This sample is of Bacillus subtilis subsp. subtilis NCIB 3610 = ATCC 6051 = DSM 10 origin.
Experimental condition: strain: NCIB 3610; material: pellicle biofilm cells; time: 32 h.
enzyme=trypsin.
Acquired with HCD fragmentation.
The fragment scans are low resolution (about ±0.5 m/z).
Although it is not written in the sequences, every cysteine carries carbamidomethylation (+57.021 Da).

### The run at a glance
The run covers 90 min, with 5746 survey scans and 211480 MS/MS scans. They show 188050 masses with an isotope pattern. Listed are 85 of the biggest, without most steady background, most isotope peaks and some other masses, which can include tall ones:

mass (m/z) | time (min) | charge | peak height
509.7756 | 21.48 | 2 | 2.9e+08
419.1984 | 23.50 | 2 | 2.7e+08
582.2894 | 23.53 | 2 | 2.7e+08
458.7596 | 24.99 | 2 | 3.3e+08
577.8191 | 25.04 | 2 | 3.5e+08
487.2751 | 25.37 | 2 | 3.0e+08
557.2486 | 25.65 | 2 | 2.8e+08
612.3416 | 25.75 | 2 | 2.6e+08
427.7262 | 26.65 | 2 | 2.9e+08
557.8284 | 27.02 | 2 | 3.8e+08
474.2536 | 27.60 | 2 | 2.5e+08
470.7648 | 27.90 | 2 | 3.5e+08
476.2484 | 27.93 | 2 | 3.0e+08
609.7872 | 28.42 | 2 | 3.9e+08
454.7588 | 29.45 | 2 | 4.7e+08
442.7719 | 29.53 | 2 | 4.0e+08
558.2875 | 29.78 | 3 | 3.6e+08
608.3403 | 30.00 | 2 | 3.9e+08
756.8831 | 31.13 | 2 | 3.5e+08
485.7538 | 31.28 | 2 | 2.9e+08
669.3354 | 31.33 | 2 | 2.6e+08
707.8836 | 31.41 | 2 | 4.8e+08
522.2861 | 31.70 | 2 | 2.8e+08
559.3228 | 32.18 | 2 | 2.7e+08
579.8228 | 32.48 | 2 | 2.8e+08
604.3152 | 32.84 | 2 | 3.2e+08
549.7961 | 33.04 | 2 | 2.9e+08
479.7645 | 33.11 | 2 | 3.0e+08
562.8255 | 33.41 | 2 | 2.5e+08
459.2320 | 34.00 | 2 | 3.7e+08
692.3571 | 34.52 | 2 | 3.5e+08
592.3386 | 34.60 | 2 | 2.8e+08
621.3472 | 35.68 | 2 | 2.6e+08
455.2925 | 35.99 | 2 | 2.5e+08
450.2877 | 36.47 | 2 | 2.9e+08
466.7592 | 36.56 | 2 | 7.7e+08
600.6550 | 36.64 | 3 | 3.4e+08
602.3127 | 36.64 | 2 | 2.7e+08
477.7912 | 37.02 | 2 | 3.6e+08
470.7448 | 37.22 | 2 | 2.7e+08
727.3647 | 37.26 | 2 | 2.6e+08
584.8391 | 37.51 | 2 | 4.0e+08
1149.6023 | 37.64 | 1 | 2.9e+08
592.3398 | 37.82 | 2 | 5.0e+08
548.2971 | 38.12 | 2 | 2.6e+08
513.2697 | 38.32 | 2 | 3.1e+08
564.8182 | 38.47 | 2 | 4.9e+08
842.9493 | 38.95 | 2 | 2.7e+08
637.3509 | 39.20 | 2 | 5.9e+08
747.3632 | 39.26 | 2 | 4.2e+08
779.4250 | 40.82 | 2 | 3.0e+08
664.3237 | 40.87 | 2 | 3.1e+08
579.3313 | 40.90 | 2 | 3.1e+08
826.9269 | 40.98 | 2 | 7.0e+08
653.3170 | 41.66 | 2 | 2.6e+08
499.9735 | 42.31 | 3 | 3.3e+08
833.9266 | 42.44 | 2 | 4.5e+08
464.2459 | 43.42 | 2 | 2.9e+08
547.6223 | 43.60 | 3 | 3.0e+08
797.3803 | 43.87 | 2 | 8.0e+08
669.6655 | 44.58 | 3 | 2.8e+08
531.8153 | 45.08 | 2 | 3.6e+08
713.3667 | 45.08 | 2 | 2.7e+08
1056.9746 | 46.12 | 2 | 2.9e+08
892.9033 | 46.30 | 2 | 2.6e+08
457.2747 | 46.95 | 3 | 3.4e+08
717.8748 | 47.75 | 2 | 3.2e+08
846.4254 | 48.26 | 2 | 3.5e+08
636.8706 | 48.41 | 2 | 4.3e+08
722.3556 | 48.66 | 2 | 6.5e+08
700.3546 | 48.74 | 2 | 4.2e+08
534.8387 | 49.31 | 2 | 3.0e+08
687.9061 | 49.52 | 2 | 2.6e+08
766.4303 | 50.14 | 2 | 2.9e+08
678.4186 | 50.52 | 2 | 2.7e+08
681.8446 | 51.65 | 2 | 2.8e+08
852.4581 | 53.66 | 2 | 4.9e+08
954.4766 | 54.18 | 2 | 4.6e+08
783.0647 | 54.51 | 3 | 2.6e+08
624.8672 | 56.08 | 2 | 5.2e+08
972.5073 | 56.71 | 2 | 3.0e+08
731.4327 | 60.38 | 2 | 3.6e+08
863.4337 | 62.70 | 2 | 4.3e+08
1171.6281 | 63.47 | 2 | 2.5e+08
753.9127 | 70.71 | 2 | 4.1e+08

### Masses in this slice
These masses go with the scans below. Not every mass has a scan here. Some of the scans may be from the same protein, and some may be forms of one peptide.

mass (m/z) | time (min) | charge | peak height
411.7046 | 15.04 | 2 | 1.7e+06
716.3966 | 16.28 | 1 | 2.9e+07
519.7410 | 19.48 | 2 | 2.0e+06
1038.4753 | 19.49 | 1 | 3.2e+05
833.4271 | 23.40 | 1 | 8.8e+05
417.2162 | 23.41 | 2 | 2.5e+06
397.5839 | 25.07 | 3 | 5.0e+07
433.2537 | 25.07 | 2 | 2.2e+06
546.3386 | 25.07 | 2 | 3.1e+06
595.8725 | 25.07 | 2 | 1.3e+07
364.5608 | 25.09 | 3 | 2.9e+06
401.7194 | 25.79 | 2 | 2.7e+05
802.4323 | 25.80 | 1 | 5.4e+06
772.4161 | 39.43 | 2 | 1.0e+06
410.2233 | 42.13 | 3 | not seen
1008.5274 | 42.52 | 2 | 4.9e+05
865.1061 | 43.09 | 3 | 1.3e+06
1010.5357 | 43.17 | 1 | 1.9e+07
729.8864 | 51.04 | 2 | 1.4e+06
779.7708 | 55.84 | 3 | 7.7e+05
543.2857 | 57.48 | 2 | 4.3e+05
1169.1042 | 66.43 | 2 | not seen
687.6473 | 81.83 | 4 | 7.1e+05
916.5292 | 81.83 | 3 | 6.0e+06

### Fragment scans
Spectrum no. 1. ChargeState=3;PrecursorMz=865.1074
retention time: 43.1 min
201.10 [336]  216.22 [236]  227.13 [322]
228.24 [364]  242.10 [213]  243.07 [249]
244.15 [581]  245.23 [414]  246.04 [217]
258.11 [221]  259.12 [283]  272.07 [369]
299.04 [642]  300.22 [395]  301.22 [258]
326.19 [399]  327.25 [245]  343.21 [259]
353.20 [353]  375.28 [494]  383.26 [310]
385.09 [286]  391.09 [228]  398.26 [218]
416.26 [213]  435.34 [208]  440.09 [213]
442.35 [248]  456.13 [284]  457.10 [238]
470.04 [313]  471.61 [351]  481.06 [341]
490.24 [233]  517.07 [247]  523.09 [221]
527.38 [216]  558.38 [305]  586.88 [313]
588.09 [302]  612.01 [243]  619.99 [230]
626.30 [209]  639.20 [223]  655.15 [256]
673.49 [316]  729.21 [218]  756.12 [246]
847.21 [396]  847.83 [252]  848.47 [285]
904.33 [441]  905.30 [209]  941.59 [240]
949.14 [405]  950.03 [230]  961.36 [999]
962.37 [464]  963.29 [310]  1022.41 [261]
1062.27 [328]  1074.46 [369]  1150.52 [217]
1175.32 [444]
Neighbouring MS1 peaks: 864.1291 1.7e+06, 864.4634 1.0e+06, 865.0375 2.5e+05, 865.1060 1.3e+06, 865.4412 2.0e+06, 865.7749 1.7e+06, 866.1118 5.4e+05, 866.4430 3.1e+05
Match: AVAEALAEAKDTYSVIGGGDSAAAVEK
Conf.: strong
Competing matches: none close
Source protein: Phosphoglycerate kinase (pgk, P40924)
Ion assignments:
b3+	242.10
y2-H2O+	258.11
y5++ or y2-NH3+	259.12
y3+	375.28
y5+	517.07
b7+	626.30
y9+	847.21
y10+	904.33
y10+ 13C	905.30
y11+	961.36
y11+ 13C	962.37
y12+	1074.46
b25-H2O++	1150.52

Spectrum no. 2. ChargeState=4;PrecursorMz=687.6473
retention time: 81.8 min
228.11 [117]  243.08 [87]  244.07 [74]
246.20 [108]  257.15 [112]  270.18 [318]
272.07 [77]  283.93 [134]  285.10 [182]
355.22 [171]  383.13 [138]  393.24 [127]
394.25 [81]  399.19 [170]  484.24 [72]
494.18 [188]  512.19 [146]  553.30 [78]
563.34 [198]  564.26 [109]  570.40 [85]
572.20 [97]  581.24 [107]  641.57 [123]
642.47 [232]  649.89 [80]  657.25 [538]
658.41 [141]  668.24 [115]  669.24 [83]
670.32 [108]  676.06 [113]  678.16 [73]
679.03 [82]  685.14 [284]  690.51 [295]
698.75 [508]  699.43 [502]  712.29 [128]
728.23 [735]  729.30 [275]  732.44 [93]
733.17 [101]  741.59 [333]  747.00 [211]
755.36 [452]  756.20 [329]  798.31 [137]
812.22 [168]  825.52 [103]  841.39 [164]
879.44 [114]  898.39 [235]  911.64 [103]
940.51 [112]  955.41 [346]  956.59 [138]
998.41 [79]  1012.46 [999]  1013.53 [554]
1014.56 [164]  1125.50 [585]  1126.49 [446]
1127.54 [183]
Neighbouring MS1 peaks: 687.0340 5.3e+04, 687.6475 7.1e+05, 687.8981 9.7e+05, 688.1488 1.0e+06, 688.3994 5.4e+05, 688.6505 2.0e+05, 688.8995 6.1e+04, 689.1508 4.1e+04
Match: IGVIESLLDKVDNLIIGGGLAYTFVK
Conf.: very strong
Competing matches: none close
Source protein: Phosphoglycerate kinase (pgk, P40924)
Ion assignments:
y2-H2O+	228.11
y2+	246.20
b3+	270.18
a4+	355.22
b4+	383.13
y3+	393.24
a5+	484.24
y4+	494.18
b5+	512.19
y11++	563.34
b6-H2O+	581.24
y5+	657.25
y5+ 13C	658.41
b13++	698.75
b7+	712.29
y6+	728.23
y6+ 13C	729.30
b14++	755.36
b15++	812.22
b8+	825.52
y7+	841.39
y8+	898.39
b9+	940.51
y9+	955.41
y9+ 13C	956.59
y10+	1012.46
y10+ 13C	1013.53
y11+	1125.50
y11+ 13C	1126.49

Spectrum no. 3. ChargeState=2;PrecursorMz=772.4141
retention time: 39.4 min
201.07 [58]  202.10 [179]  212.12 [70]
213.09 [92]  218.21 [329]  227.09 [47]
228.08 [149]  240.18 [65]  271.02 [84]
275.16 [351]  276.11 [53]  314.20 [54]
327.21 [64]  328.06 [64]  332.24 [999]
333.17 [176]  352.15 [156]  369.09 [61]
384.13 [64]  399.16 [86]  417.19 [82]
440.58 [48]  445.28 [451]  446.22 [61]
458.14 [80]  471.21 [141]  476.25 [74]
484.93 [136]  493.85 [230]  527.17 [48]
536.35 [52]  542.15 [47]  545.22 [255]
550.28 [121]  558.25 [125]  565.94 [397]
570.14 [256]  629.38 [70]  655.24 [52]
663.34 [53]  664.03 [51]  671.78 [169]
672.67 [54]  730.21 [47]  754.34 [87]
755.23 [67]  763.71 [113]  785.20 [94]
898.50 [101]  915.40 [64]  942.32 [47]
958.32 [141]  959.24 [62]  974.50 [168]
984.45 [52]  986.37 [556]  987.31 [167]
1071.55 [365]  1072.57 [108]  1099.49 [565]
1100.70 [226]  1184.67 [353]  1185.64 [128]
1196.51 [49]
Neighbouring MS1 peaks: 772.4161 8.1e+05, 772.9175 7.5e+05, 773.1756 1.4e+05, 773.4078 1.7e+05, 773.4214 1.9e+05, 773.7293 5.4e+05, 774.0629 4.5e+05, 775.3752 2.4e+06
Match: SNPDRPFTAIIGGAK
Conf.: very strong
Competing matches: none close
Source protein: Phosphoglycerate kinase (pgk, P40924)
Ion assignments:
y2-NH3+	201.07
b2+	202.10
y2+	218.21
a3+	271.02
y3+	275.16
y4-H2O+	314.20
y4+	332.24
y5+	445.28
y5+ 13C	446.22
b8++	458.14
b9++	493.85
a5+	542.15
b10++	550.28
y6+	558.25
y11++	565.94
b5+	570.14
y7+	629.38
y13++	671.78
precursor-H2O++	763.71
b8-NH3+	898.50
b8+	915.40
y10+	974.50
b9+	986.37
b9+ 13C	987.31
b10+	1099.49

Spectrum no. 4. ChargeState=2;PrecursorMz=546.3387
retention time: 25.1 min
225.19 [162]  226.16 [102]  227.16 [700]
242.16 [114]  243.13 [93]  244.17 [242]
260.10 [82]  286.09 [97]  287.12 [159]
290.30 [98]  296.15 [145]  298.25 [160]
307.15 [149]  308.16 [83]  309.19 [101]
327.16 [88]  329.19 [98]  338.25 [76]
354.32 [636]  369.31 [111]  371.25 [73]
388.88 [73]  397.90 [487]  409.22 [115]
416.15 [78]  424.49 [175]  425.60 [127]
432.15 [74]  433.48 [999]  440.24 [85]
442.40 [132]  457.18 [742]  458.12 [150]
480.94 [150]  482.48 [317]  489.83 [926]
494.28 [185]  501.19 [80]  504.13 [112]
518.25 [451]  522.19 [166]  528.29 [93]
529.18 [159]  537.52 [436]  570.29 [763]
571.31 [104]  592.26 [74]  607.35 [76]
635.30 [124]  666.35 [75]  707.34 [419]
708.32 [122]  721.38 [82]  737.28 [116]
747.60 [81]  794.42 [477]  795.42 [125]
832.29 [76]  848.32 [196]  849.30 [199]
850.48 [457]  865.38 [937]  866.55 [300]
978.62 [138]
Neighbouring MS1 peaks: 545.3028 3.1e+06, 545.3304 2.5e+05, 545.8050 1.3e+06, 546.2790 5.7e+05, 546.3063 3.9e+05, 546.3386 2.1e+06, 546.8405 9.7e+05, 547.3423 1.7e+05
Match: LLASHLGRPK
Conf.: very strong
Competing matches: none close
Source protein: Phosphoglycerate kinase (pgk, P40924)
Ion assignments:
b2+	227.16
y2+	244.17
b3+	298.25
y6++	354.32
y7-H2O++	388.88
y7++	397.90
y8++	433.48
y4+	457.18
y4+ 13C	458.12
y9++	489.83
b5-H2O+	504.13
b5+	522.19
precursor-H2O++	537.52
y5+	570.29
y5+ 13C	571.31
a6+	607.35
b6+	635.30
y6+	707.34
y6+ 13C	708.32
y7+	794.42
y7+ 13C	795.42
b8+ or y8-NH3+	848.32
y8+	865.38
y8+ 13C	866.55
y9+	978.62

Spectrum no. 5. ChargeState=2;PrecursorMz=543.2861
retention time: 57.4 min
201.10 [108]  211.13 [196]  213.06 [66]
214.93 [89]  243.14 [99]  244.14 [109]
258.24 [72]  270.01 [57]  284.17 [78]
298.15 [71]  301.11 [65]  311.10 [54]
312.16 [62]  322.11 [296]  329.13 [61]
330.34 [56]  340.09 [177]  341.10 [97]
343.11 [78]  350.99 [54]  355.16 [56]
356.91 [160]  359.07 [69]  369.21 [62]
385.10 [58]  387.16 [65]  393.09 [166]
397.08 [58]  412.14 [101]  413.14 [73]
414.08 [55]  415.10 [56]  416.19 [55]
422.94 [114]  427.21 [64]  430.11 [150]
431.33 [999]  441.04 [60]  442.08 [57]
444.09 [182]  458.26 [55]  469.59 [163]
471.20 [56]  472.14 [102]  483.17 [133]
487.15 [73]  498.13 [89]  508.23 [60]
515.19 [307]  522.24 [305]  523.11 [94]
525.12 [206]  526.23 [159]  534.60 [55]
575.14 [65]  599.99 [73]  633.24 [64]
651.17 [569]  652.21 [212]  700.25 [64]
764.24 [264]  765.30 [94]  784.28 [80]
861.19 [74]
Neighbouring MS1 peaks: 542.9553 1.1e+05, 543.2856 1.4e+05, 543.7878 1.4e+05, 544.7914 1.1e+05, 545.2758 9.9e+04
Match: [-17.0265]-QLPLEEAFR
Conf.: very strong
Competing matches: none close
Source protein: 1-phosphofructokinase (fruK, O31714)
Ion assignments:
y2+ or b3+	322.11
y3+	393.09
y7++	431.33
y4+	522.24
y4+ 13C	523.11
y5-H2O+	633.24
y5+	651.17
y5+ 13C	652.21
y6+ or b7+	764.24

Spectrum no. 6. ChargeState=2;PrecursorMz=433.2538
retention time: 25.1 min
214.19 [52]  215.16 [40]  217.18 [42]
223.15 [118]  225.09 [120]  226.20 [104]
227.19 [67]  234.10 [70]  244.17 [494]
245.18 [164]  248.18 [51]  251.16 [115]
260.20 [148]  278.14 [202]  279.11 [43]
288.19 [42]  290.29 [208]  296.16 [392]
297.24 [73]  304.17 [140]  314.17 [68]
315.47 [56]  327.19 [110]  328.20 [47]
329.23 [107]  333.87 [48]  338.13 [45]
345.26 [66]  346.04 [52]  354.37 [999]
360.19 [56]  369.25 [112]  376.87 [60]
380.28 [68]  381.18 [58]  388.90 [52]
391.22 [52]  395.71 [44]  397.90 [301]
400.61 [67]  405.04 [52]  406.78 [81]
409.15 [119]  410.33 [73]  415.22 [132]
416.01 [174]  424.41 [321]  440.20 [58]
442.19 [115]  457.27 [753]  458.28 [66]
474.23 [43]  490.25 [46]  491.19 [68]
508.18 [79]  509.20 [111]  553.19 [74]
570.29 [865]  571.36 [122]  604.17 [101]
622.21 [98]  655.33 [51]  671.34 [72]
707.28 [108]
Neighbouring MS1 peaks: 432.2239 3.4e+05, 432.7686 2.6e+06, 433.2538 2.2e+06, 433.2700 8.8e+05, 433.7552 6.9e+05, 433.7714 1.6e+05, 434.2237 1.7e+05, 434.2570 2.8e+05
Relative to scan 4, the neutral mass is about 226.17 Da lighter. The two peak together, so the shorter may have broken off the longer in the ion source. Shared peaks include scan 4's y2+, y4+, y5+, y6+, y6++ and y7++. Moved by the same mass: that scan's b5+ to 296.16 (b3+ here), b6+ to 409.15 (b4+ here).
Match: ASHLGRPK
Conf.: very strong
Competing matches: none close
Source protein: Phosphoglycerate kinase (pgk, P40924)
Ion assignments:
y2+	244.17
b3-H2O+	278.14
b3+	296.16
y6++	354.37
b4-H2O+	391.22
y7++	397.90
b4+	409.15
precursor-H2O++	424.41
y4-NH3+	440.20
y4+	457.27
y4+ 13C	458.28
y5+	570.29
y5+ 13C	571.36
b6+	622.21
y6+	707.28

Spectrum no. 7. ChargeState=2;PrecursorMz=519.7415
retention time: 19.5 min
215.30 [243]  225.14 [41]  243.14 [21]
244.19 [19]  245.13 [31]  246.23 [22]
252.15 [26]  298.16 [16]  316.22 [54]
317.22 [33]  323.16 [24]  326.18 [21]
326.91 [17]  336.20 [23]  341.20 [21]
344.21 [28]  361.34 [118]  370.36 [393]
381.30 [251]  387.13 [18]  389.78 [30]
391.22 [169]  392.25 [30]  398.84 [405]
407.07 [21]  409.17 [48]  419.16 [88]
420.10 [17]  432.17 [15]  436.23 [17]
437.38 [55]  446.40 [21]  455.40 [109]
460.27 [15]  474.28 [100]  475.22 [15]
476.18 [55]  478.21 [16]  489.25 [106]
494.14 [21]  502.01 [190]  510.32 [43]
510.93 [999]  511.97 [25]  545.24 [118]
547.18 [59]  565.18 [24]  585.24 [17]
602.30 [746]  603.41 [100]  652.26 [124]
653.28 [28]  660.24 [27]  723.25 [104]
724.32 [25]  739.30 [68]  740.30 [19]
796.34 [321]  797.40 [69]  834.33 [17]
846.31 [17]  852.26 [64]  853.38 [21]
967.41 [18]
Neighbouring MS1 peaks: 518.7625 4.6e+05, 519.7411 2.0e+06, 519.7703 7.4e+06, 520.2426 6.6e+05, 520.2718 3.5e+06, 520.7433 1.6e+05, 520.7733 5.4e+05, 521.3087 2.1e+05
Match: ADEAYGDAVK
Conf.: very strong
Competing matches: none close
Source protein: Phosphoglycerate kinase (pgk, P40924)
Ion assignments:
y5++	245.13
b3+	316.22
y4+	432.17
y5+	489.25
precursor-H2O++	510.93
y6+	652.26
y6+ 13C	653.28
y7+	723.25
y7+ 13C	724.32
y8+	852.26
y8+ 13C	853.38

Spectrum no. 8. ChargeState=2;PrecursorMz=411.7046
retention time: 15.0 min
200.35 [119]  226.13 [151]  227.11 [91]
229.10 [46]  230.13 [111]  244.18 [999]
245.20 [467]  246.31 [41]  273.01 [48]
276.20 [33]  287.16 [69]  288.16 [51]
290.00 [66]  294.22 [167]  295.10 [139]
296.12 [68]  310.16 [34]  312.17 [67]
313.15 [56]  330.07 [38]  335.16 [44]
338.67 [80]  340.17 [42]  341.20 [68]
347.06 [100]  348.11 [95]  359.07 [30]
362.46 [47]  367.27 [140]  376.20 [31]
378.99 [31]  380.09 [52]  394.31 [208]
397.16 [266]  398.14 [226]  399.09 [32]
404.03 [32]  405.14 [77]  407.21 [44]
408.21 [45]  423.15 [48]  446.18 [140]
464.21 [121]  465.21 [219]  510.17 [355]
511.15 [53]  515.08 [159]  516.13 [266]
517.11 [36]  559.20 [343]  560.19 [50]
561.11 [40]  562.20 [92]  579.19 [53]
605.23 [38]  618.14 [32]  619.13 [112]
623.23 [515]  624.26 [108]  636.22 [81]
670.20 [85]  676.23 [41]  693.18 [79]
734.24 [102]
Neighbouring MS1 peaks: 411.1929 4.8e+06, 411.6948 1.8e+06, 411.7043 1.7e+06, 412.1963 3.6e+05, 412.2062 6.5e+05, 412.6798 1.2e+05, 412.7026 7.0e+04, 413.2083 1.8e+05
Match: AQISEM[+15.9949]K
Conf.: very strong
Competing matches: none close
Source protein: Phosphoglycerate kinase (pgk, P40924)
Ion assignments:
b2+	200.35
y2-H2O+	276.20
y2+	294.22
y3-H2O+	405.14
y3+	423.15
y4+	510.17
y5-H2O+	605.23
y5+	623.23
y5+ 13C	624.26
b6+	676.23

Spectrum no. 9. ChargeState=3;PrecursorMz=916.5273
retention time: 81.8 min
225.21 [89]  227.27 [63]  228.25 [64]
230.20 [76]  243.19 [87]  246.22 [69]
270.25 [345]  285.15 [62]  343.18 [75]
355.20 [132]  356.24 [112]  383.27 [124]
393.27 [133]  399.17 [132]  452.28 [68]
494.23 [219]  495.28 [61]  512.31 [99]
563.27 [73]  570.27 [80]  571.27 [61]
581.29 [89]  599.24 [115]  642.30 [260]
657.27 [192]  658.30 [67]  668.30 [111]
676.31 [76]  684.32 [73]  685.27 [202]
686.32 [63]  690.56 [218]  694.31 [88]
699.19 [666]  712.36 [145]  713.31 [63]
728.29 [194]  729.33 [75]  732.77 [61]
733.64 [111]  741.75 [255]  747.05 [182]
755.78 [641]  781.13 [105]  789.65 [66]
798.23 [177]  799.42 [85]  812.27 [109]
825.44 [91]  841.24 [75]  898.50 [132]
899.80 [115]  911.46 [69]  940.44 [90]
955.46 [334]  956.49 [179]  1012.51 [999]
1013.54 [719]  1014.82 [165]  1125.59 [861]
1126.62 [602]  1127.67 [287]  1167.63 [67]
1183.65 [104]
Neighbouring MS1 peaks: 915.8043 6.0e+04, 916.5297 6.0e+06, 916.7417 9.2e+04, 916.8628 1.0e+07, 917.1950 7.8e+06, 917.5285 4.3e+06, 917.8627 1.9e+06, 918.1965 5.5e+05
Same neutral mass as scan 2, in a different charge state and at about the same time. Recurring here: that scan's y4+, y5+, y6+, y8+, y9+, y10+, y11+ and y11++.
Match: IGVIESLLDKVDNLIIGGGLAYTFVK
Conf.: very strong
Competing matches: none close
Source protein: Phosphoglycerate kinase (pgk, P40924)
Ion assignments:
y2+	246.22
b3+	270.25
a4+	355.20
b4+	383.27
y3+	393.27
y4+	494.23
y4+ 13C	495.28
b5+	512.31
y11++	563.27
b6-H2O+	581.29
b6+	599.24
y5+	657.27
y5+ 13C	658.30
y13++	676.31
b7-H2O+	694.31
b13++	699.19
b7+	712.36
b7+ 13C	713.31
y6+	728.29
y6+ 13C	729.33
y14++	733.64
b14++	755.78
b15++	812.27
b8+	825.44
y8+	898.50
b9+	940.44
y9+	955.46
y9+ 13C	956.49
y10+	1012.51
y10+ 13C	1013.54
y11+	1125.59
y11+ 13C	1126.62
b11+	1167.63
y22++	1183.65

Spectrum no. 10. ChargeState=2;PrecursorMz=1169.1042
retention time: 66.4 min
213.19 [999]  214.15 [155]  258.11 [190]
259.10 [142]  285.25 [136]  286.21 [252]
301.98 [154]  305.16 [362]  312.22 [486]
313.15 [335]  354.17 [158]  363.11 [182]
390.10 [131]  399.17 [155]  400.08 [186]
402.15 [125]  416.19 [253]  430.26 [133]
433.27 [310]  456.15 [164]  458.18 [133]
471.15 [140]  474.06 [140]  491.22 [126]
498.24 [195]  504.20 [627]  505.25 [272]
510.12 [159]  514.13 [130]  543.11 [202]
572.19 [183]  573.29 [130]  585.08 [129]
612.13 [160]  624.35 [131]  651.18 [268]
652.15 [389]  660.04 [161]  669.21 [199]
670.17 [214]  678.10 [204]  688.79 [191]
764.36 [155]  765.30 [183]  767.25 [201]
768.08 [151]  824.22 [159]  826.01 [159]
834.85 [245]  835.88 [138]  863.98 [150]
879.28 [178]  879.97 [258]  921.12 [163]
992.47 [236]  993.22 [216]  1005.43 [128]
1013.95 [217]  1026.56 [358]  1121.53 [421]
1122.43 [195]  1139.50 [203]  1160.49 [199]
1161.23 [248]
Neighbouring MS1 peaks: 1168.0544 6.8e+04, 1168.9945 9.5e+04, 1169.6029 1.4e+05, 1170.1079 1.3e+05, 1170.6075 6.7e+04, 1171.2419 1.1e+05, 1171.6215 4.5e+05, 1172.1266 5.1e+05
Match: LVVWNGPM[+15.9949]GVFEIDLFAQGTK
Conf.: very strong
Competing matches: none close
Source protein: Phosphoglycerate kinase (pgk, P40924)
Ion assignments:
b2+	213.19
y3+	305.16
b3+	312.22
y4-NH3+	416.19
y4+	433.27
b4+	498.24
y5+	504.20
y5+ 13C	505.25
y6+ or b6-H2O+	651.18
b6+	669.21
y7+	764.36
y15++	834.85
y8+	879.28
y9+	992.47
y10+	1121.53
y10+ 13C	1122.43

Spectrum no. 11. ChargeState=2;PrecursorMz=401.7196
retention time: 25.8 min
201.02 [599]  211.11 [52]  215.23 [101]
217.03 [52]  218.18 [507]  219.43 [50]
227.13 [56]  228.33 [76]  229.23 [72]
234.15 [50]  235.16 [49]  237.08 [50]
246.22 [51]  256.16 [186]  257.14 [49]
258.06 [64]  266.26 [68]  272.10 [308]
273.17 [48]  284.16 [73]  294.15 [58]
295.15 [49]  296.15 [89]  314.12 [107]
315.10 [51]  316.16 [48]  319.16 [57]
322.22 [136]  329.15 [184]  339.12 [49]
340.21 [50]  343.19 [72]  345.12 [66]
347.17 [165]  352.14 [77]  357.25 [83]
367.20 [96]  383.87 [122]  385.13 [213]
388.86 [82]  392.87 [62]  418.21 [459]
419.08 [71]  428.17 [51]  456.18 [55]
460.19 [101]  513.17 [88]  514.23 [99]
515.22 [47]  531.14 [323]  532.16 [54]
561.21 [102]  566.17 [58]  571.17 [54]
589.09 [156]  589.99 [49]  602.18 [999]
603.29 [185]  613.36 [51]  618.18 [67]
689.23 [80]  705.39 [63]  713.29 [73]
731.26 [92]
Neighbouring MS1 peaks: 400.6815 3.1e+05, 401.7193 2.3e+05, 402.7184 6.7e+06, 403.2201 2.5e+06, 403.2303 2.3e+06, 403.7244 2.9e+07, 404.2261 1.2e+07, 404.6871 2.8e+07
Match: AEALAEAK
Conf.: very strong
Competing matches: none close
Source protein: Phosphoglycerate kinase (pgk, P40924)
Ion assignments:
b2+	201.02
y2+	218.18
b3+	272.10
y3-H2O+	329.15
y3+	347.17
b4-H2O+	367.20
b4+	385.13
y4+	418.21
y4+ 13C	419.08
a5+	428.17
b5+	456.18
y5-NH3+	514.23
y5+	531.14
y5+ 13C	532.16
y6+	602.18
y6+ 13C	603.29
y7-H2O+	713.29
y7+	731.26

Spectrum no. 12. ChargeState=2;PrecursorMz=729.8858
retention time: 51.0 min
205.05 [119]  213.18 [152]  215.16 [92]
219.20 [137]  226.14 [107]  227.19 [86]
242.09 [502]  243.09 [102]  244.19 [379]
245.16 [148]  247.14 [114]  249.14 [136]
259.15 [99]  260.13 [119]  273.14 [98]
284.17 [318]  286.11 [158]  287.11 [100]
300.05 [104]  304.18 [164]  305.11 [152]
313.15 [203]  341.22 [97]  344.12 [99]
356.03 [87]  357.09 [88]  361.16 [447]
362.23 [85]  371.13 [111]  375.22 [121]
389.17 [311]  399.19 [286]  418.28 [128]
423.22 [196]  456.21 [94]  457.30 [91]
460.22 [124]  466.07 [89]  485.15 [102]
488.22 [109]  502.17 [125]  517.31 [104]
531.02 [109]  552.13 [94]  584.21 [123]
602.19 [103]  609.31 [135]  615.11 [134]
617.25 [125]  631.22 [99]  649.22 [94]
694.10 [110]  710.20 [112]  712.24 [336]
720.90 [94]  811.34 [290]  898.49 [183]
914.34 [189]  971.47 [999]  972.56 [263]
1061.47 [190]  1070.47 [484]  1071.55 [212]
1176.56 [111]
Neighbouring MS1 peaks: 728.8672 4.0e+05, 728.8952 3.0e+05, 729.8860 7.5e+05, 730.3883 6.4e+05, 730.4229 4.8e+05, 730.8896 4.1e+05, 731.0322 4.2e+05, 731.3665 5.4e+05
Match: ALGFVGGFTGEYIK
Conf.: very strong
Competing matches: none close
Source protein: 1-phosphofructokinase (fruK, O31714)
Ion assignments:
b3+	242.09
y2+	260.13
a4+	361.16
b4-H2O+	371.13
b4+	389.17
y3+	423.22
a5+	460.22
b5+	488.22
a6+	517.31
y4+	552.13
b7-H2O+	584.21
b7+	602.19
y5+	609.31
y6+	710.20
precursor-H2O++	720.90
y8+	914.34
y9+	971.47
y9+ 13C	972.56
y10+	1070.47
y10+ 13C	1071.55

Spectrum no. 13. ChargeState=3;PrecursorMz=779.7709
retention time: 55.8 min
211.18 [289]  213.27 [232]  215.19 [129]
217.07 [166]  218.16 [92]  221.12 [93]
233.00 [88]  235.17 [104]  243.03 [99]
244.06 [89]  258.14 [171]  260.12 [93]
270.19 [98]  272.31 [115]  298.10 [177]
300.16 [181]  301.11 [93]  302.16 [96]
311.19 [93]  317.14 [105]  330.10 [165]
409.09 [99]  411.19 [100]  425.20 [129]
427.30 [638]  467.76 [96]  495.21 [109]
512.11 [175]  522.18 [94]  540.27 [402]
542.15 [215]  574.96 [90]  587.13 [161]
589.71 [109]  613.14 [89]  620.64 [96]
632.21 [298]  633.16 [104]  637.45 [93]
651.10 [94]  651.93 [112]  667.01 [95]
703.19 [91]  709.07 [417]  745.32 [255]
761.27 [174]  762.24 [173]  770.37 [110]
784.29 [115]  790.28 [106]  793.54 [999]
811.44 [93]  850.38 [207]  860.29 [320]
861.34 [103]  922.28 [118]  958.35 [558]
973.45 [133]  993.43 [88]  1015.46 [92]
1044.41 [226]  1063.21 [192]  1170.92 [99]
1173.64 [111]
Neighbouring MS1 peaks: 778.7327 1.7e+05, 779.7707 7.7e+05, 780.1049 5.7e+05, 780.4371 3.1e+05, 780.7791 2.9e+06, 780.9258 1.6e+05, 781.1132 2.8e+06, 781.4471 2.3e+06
Match: IVPISEIPSDLEAIDIGTK[+70.0419]TR
Conf.: very weak
Competing matches: none close
Source protein: Phosphoglycerate kinase (pgk, P40924), if the peptide is right
Ion assignments:
y10++	587.13
y5+	632.21
y5+ 13C	633.16
y19+++	709.07
y6+	745.32
y14++	793.54
y15++	850.38
y7+	860.29
y7+ 13C	861.34
y17++	958.35
y8+	973.45
y9+	1044.41
y19++	1063.21
y10+	1173.64

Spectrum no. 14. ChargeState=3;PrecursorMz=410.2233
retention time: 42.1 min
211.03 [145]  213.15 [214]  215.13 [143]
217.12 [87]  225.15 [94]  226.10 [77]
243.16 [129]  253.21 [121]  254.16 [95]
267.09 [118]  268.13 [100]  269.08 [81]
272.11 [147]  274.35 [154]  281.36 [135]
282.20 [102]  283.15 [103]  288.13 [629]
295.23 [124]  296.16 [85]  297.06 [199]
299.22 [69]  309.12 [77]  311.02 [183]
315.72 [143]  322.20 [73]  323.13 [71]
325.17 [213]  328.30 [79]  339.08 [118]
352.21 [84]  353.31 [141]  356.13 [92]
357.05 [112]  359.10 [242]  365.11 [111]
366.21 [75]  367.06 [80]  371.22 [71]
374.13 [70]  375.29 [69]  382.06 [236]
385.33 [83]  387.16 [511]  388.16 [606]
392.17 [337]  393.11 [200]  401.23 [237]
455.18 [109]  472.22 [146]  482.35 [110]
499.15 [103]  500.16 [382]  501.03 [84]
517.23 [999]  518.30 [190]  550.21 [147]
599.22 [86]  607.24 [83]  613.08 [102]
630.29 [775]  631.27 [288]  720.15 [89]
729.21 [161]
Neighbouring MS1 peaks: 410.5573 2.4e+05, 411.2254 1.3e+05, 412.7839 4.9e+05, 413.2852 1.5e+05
Match: DGDVLVLENVR
Conf.: very strong
Competing matches: none close
Source protein: Phosphoglycerate kinase (pgk, P40924)
Ion assignments:
b3+	288.13
y5++	315.72
y6++	365.11
y3-NH3+	371.22
b4+	387.16
y3+	388.16
b5+	500.16
b5+ 13C	501.03
y4+	517.23
y4+ 13C	518.30
b6+	599.22
y5+	630.29
y5+ 13C	631.27

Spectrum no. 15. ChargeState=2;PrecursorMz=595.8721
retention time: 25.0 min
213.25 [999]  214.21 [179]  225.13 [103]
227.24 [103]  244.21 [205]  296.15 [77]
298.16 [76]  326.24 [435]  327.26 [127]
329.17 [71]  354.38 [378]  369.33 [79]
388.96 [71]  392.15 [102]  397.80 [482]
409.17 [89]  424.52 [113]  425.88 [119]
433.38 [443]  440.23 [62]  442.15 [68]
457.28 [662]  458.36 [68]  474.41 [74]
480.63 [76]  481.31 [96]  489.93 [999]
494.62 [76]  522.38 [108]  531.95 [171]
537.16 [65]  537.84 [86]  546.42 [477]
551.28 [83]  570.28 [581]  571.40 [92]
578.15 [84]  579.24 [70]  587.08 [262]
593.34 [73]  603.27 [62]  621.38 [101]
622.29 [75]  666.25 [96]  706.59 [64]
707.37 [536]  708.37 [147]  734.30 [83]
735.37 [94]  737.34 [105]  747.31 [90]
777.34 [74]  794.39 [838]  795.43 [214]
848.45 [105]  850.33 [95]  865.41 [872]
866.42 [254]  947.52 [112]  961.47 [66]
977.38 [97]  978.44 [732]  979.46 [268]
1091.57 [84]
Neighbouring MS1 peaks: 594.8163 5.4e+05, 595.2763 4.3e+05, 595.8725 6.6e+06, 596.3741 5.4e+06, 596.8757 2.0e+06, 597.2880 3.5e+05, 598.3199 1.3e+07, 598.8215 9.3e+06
Relative to scan 4, the neutral mass is about 99.07 Da heavier. The two peak together, so the shorter may have broken off the longer in the ion source. Shared peaks include scan 4's y6+, y6++, y7+, y7++, y8+, y8++, y9+ and y9++. Moved by the same mass: scan 4's b2+ to 326.24 (b3+ here), b5+ to 621.38 (b6+ here), b6+ to 734.30 (b7+ here).
Match: VLLASHLGRPK
Conf.: very strong
Competing matches: none close
Source protein: Phosphoglycerate kinase (pgk, P40924)
Ion assignments:
b2+	213.25
y2+	244.21
a3+	298.16
b3+	326.24
y6++	354.38
a4+	369.33
y7++	397.80
y8++	433.38
y4-NH3+	440.23
y4+	457.28
y4+ 13C	458.36
b9++	474.41
y9++	489.93
y10++	546.42
y5+	570.28
y5+ 13C	571.40
precursor-H2O++	587.08
a6+	593.34
b6-H2O+	603.27
b6+	621.38
y6+	707.37
y6+ 13C	708.37
b7+	734.30
y7-NH3+	777.34
y7+	794.39
y7+ 13C	795.43
y8-NH3+	848.45
y8+	865.41
y8+ 13C	866.42
b9+	947.52
y9-NH3+	961.47
y9+	978.44
y9+ 13C	979.46
y10+	1091.57

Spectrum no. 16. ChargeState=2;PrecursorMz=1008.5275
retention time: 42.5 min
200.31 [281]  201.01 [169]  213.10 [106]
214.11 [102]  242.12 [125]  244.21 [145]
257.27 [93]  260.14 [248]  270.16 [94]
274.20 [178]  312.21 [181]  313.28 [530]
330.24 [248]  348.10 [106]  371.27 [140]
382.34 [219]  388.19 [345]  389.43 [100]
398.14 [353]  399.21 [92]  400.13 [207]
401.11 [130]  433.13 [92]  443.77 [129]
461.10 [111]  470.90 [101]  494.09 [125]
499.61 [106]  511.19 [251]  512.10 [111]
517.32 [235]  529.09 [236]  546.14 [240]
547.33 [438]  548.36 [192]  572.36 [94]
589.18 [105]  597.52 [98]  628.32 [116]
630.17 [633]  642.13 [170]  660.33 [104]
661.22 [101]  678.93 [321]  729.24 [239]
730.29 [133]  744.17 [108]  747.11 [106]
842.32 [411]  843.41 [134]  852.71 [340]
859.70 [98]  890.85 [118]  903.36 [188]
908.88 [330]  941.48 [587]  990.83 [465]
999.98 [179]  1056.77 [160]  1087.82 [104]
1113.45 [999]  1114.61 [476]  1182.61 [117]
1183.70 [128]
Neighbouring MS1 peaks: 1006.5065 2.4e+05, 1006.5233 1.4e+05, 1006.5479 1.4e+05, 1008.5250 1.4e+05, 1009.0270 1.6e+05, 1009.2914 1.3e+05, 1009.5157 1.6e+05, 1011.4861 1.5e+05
Compared with scan 14, the neutral mass is about 787.39 Da heavier. The peaks in common include scan 14's y3+, y4+ and y5+.
Match: AQISEMKDGDVLVLENVR
Conf.: very strong
Competing matches: none close
Source protein: Phosphoglycerate kinase (pgk, P40924)
Ion assignments:
y2+	274.20
b3+	313.28
y3+	388.19
b4+	400.13
b5-H2O+	511.19
y4+	517.32
b5+	529.09
y5+	630.17
b6-H2O+	642.13
b6+	660.33
y12++	678.93
y6+	729.24
y6+ 13C	730.29
y7+	842.32
y7+ 13C	843.41
y15++	852.71
b8+	903.36
y16++	908.88
y8+	941.48
y10+	1113.45
y10+ 13C	1114.61

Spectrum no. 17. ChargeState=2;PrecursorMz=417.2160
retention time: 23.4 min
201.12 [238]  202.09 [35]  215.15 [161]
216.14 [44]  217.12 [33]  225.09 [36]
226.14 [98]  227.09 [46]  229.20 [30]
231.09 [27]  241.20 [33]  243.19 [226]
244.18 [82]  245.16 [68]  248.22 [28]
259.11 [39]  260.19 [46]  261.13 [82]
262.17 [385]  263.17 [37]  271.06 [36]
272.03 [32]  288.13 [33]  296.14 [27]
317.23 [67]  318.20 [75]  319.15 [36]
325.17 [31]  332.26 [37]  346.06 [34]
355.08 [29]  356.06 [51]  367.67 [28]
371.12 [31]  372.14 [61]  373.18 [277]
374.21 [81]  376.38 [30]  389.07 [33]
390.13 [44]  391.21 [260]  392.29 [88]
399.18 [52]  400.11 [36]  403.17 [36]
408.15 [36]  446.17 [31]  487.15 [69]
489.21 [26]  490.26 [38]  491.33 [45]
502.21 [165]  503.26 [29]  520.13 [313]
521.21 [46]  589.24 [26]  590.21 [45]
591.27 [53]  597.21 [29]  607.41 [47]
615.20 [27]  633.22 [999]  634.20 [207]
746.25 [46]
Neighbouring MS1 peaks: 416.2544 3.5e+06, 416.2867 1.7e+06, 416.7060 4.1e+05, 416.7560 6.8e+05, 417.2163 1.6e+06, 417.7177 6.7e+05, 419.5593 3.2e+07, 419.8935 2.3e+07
Match: SLLEEDK
Conf.: strong
Competing matches: none close
Source protein: Phosphoglycerate kinase (pgk, P40924)
Ion assignments:
b2+	201.12
y2+	262.17
b3-H2O+	296.14
y3-H2O+	373.18
y3-H2O+ 13C	374.21
y3+	391.21
y3+ 13C	392.29
y4-H2O+	502.21
y4+	520.13
y4+ 13C	521.21
y5+	633.22
y5+ 13C	634.20

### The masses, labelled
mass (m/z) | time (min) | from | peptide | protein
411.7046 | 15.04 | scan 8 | AQISEM[+15.9949]K | pgk
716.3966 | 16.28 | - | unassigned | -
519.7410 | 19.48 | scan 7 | ADEAYGDAVK | pgk
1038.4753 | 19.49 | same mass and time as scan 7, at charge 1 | ADEAYGDAVK | pgk
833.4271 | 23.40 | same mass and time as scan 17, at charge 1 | SLLEEDK | pgk
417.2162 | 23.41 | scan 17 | SLLEEDK | pgk
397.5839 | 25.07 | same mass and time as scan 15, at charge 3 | VLLASHLGRPK | pgk
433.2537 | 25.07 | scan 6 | ASHLGRPK | pgk
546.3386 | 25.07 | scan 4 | LLASHLGRPK | pgk
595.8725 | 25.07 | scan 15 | VLLASHLGRPK | pgk
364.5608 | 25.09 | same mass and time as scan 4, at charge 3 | LLASHLGRPK | pgk
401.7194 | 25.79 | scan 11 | AEALAEAK | pgk
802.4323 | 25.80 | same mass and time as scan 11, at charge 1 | AEALAEAK | pgk
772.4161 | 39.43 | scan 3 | SNPDRPFTAIIGGAK | pgk
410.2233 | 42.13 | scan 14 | DGDVLVLENVR | pgk
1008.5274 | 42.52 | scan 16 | AQISEMKDGDVLVLENVR | pgk
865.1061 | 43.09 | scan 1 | AVAEALAEAKDTYSVIGGGDSAAAVEK | pgk
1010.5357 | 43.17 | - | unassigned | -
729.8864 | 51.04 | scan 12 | ALGFVGGFTGEYIK | fruK
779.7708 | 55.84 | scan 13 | IVPISEIPSDLEAIDIGTK[+70.0419]TR (only a guess) | pgk, if the peptide is right
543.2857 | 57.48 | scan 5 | [-17.0265]-QLPLEEAFR | fruK
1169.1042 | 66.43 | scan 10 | LVVWNGPM[+15.9949]GVFEIDLFAQGTK | pgk
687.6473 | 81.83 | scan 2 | IGVIESLLDKVDNLIIGGGLAYTFVK | pgk
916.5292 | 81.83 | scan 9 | IGVIESLLDKVDNLIIGGGLAYTFVK | pgk

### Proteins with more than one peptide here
- Scans 1, 2, 3, 4, 6, 7, 8, 9, 10, 11, 14, 15, 16 and 17: 13 peptides of Phosphoglycerate kinase (pgk, P40924). These scans cover residues 54-64, 91-118, 183-197, 202-227, 236-242 and 312-359 of its 394 residues. Scan 13 may belong here too.
- Scans 5 and 12: 2 peptides of 1-phosphofructokinase (fruK, O31714). These scans cover residues 55-68 and 262-270 of its 303 residues.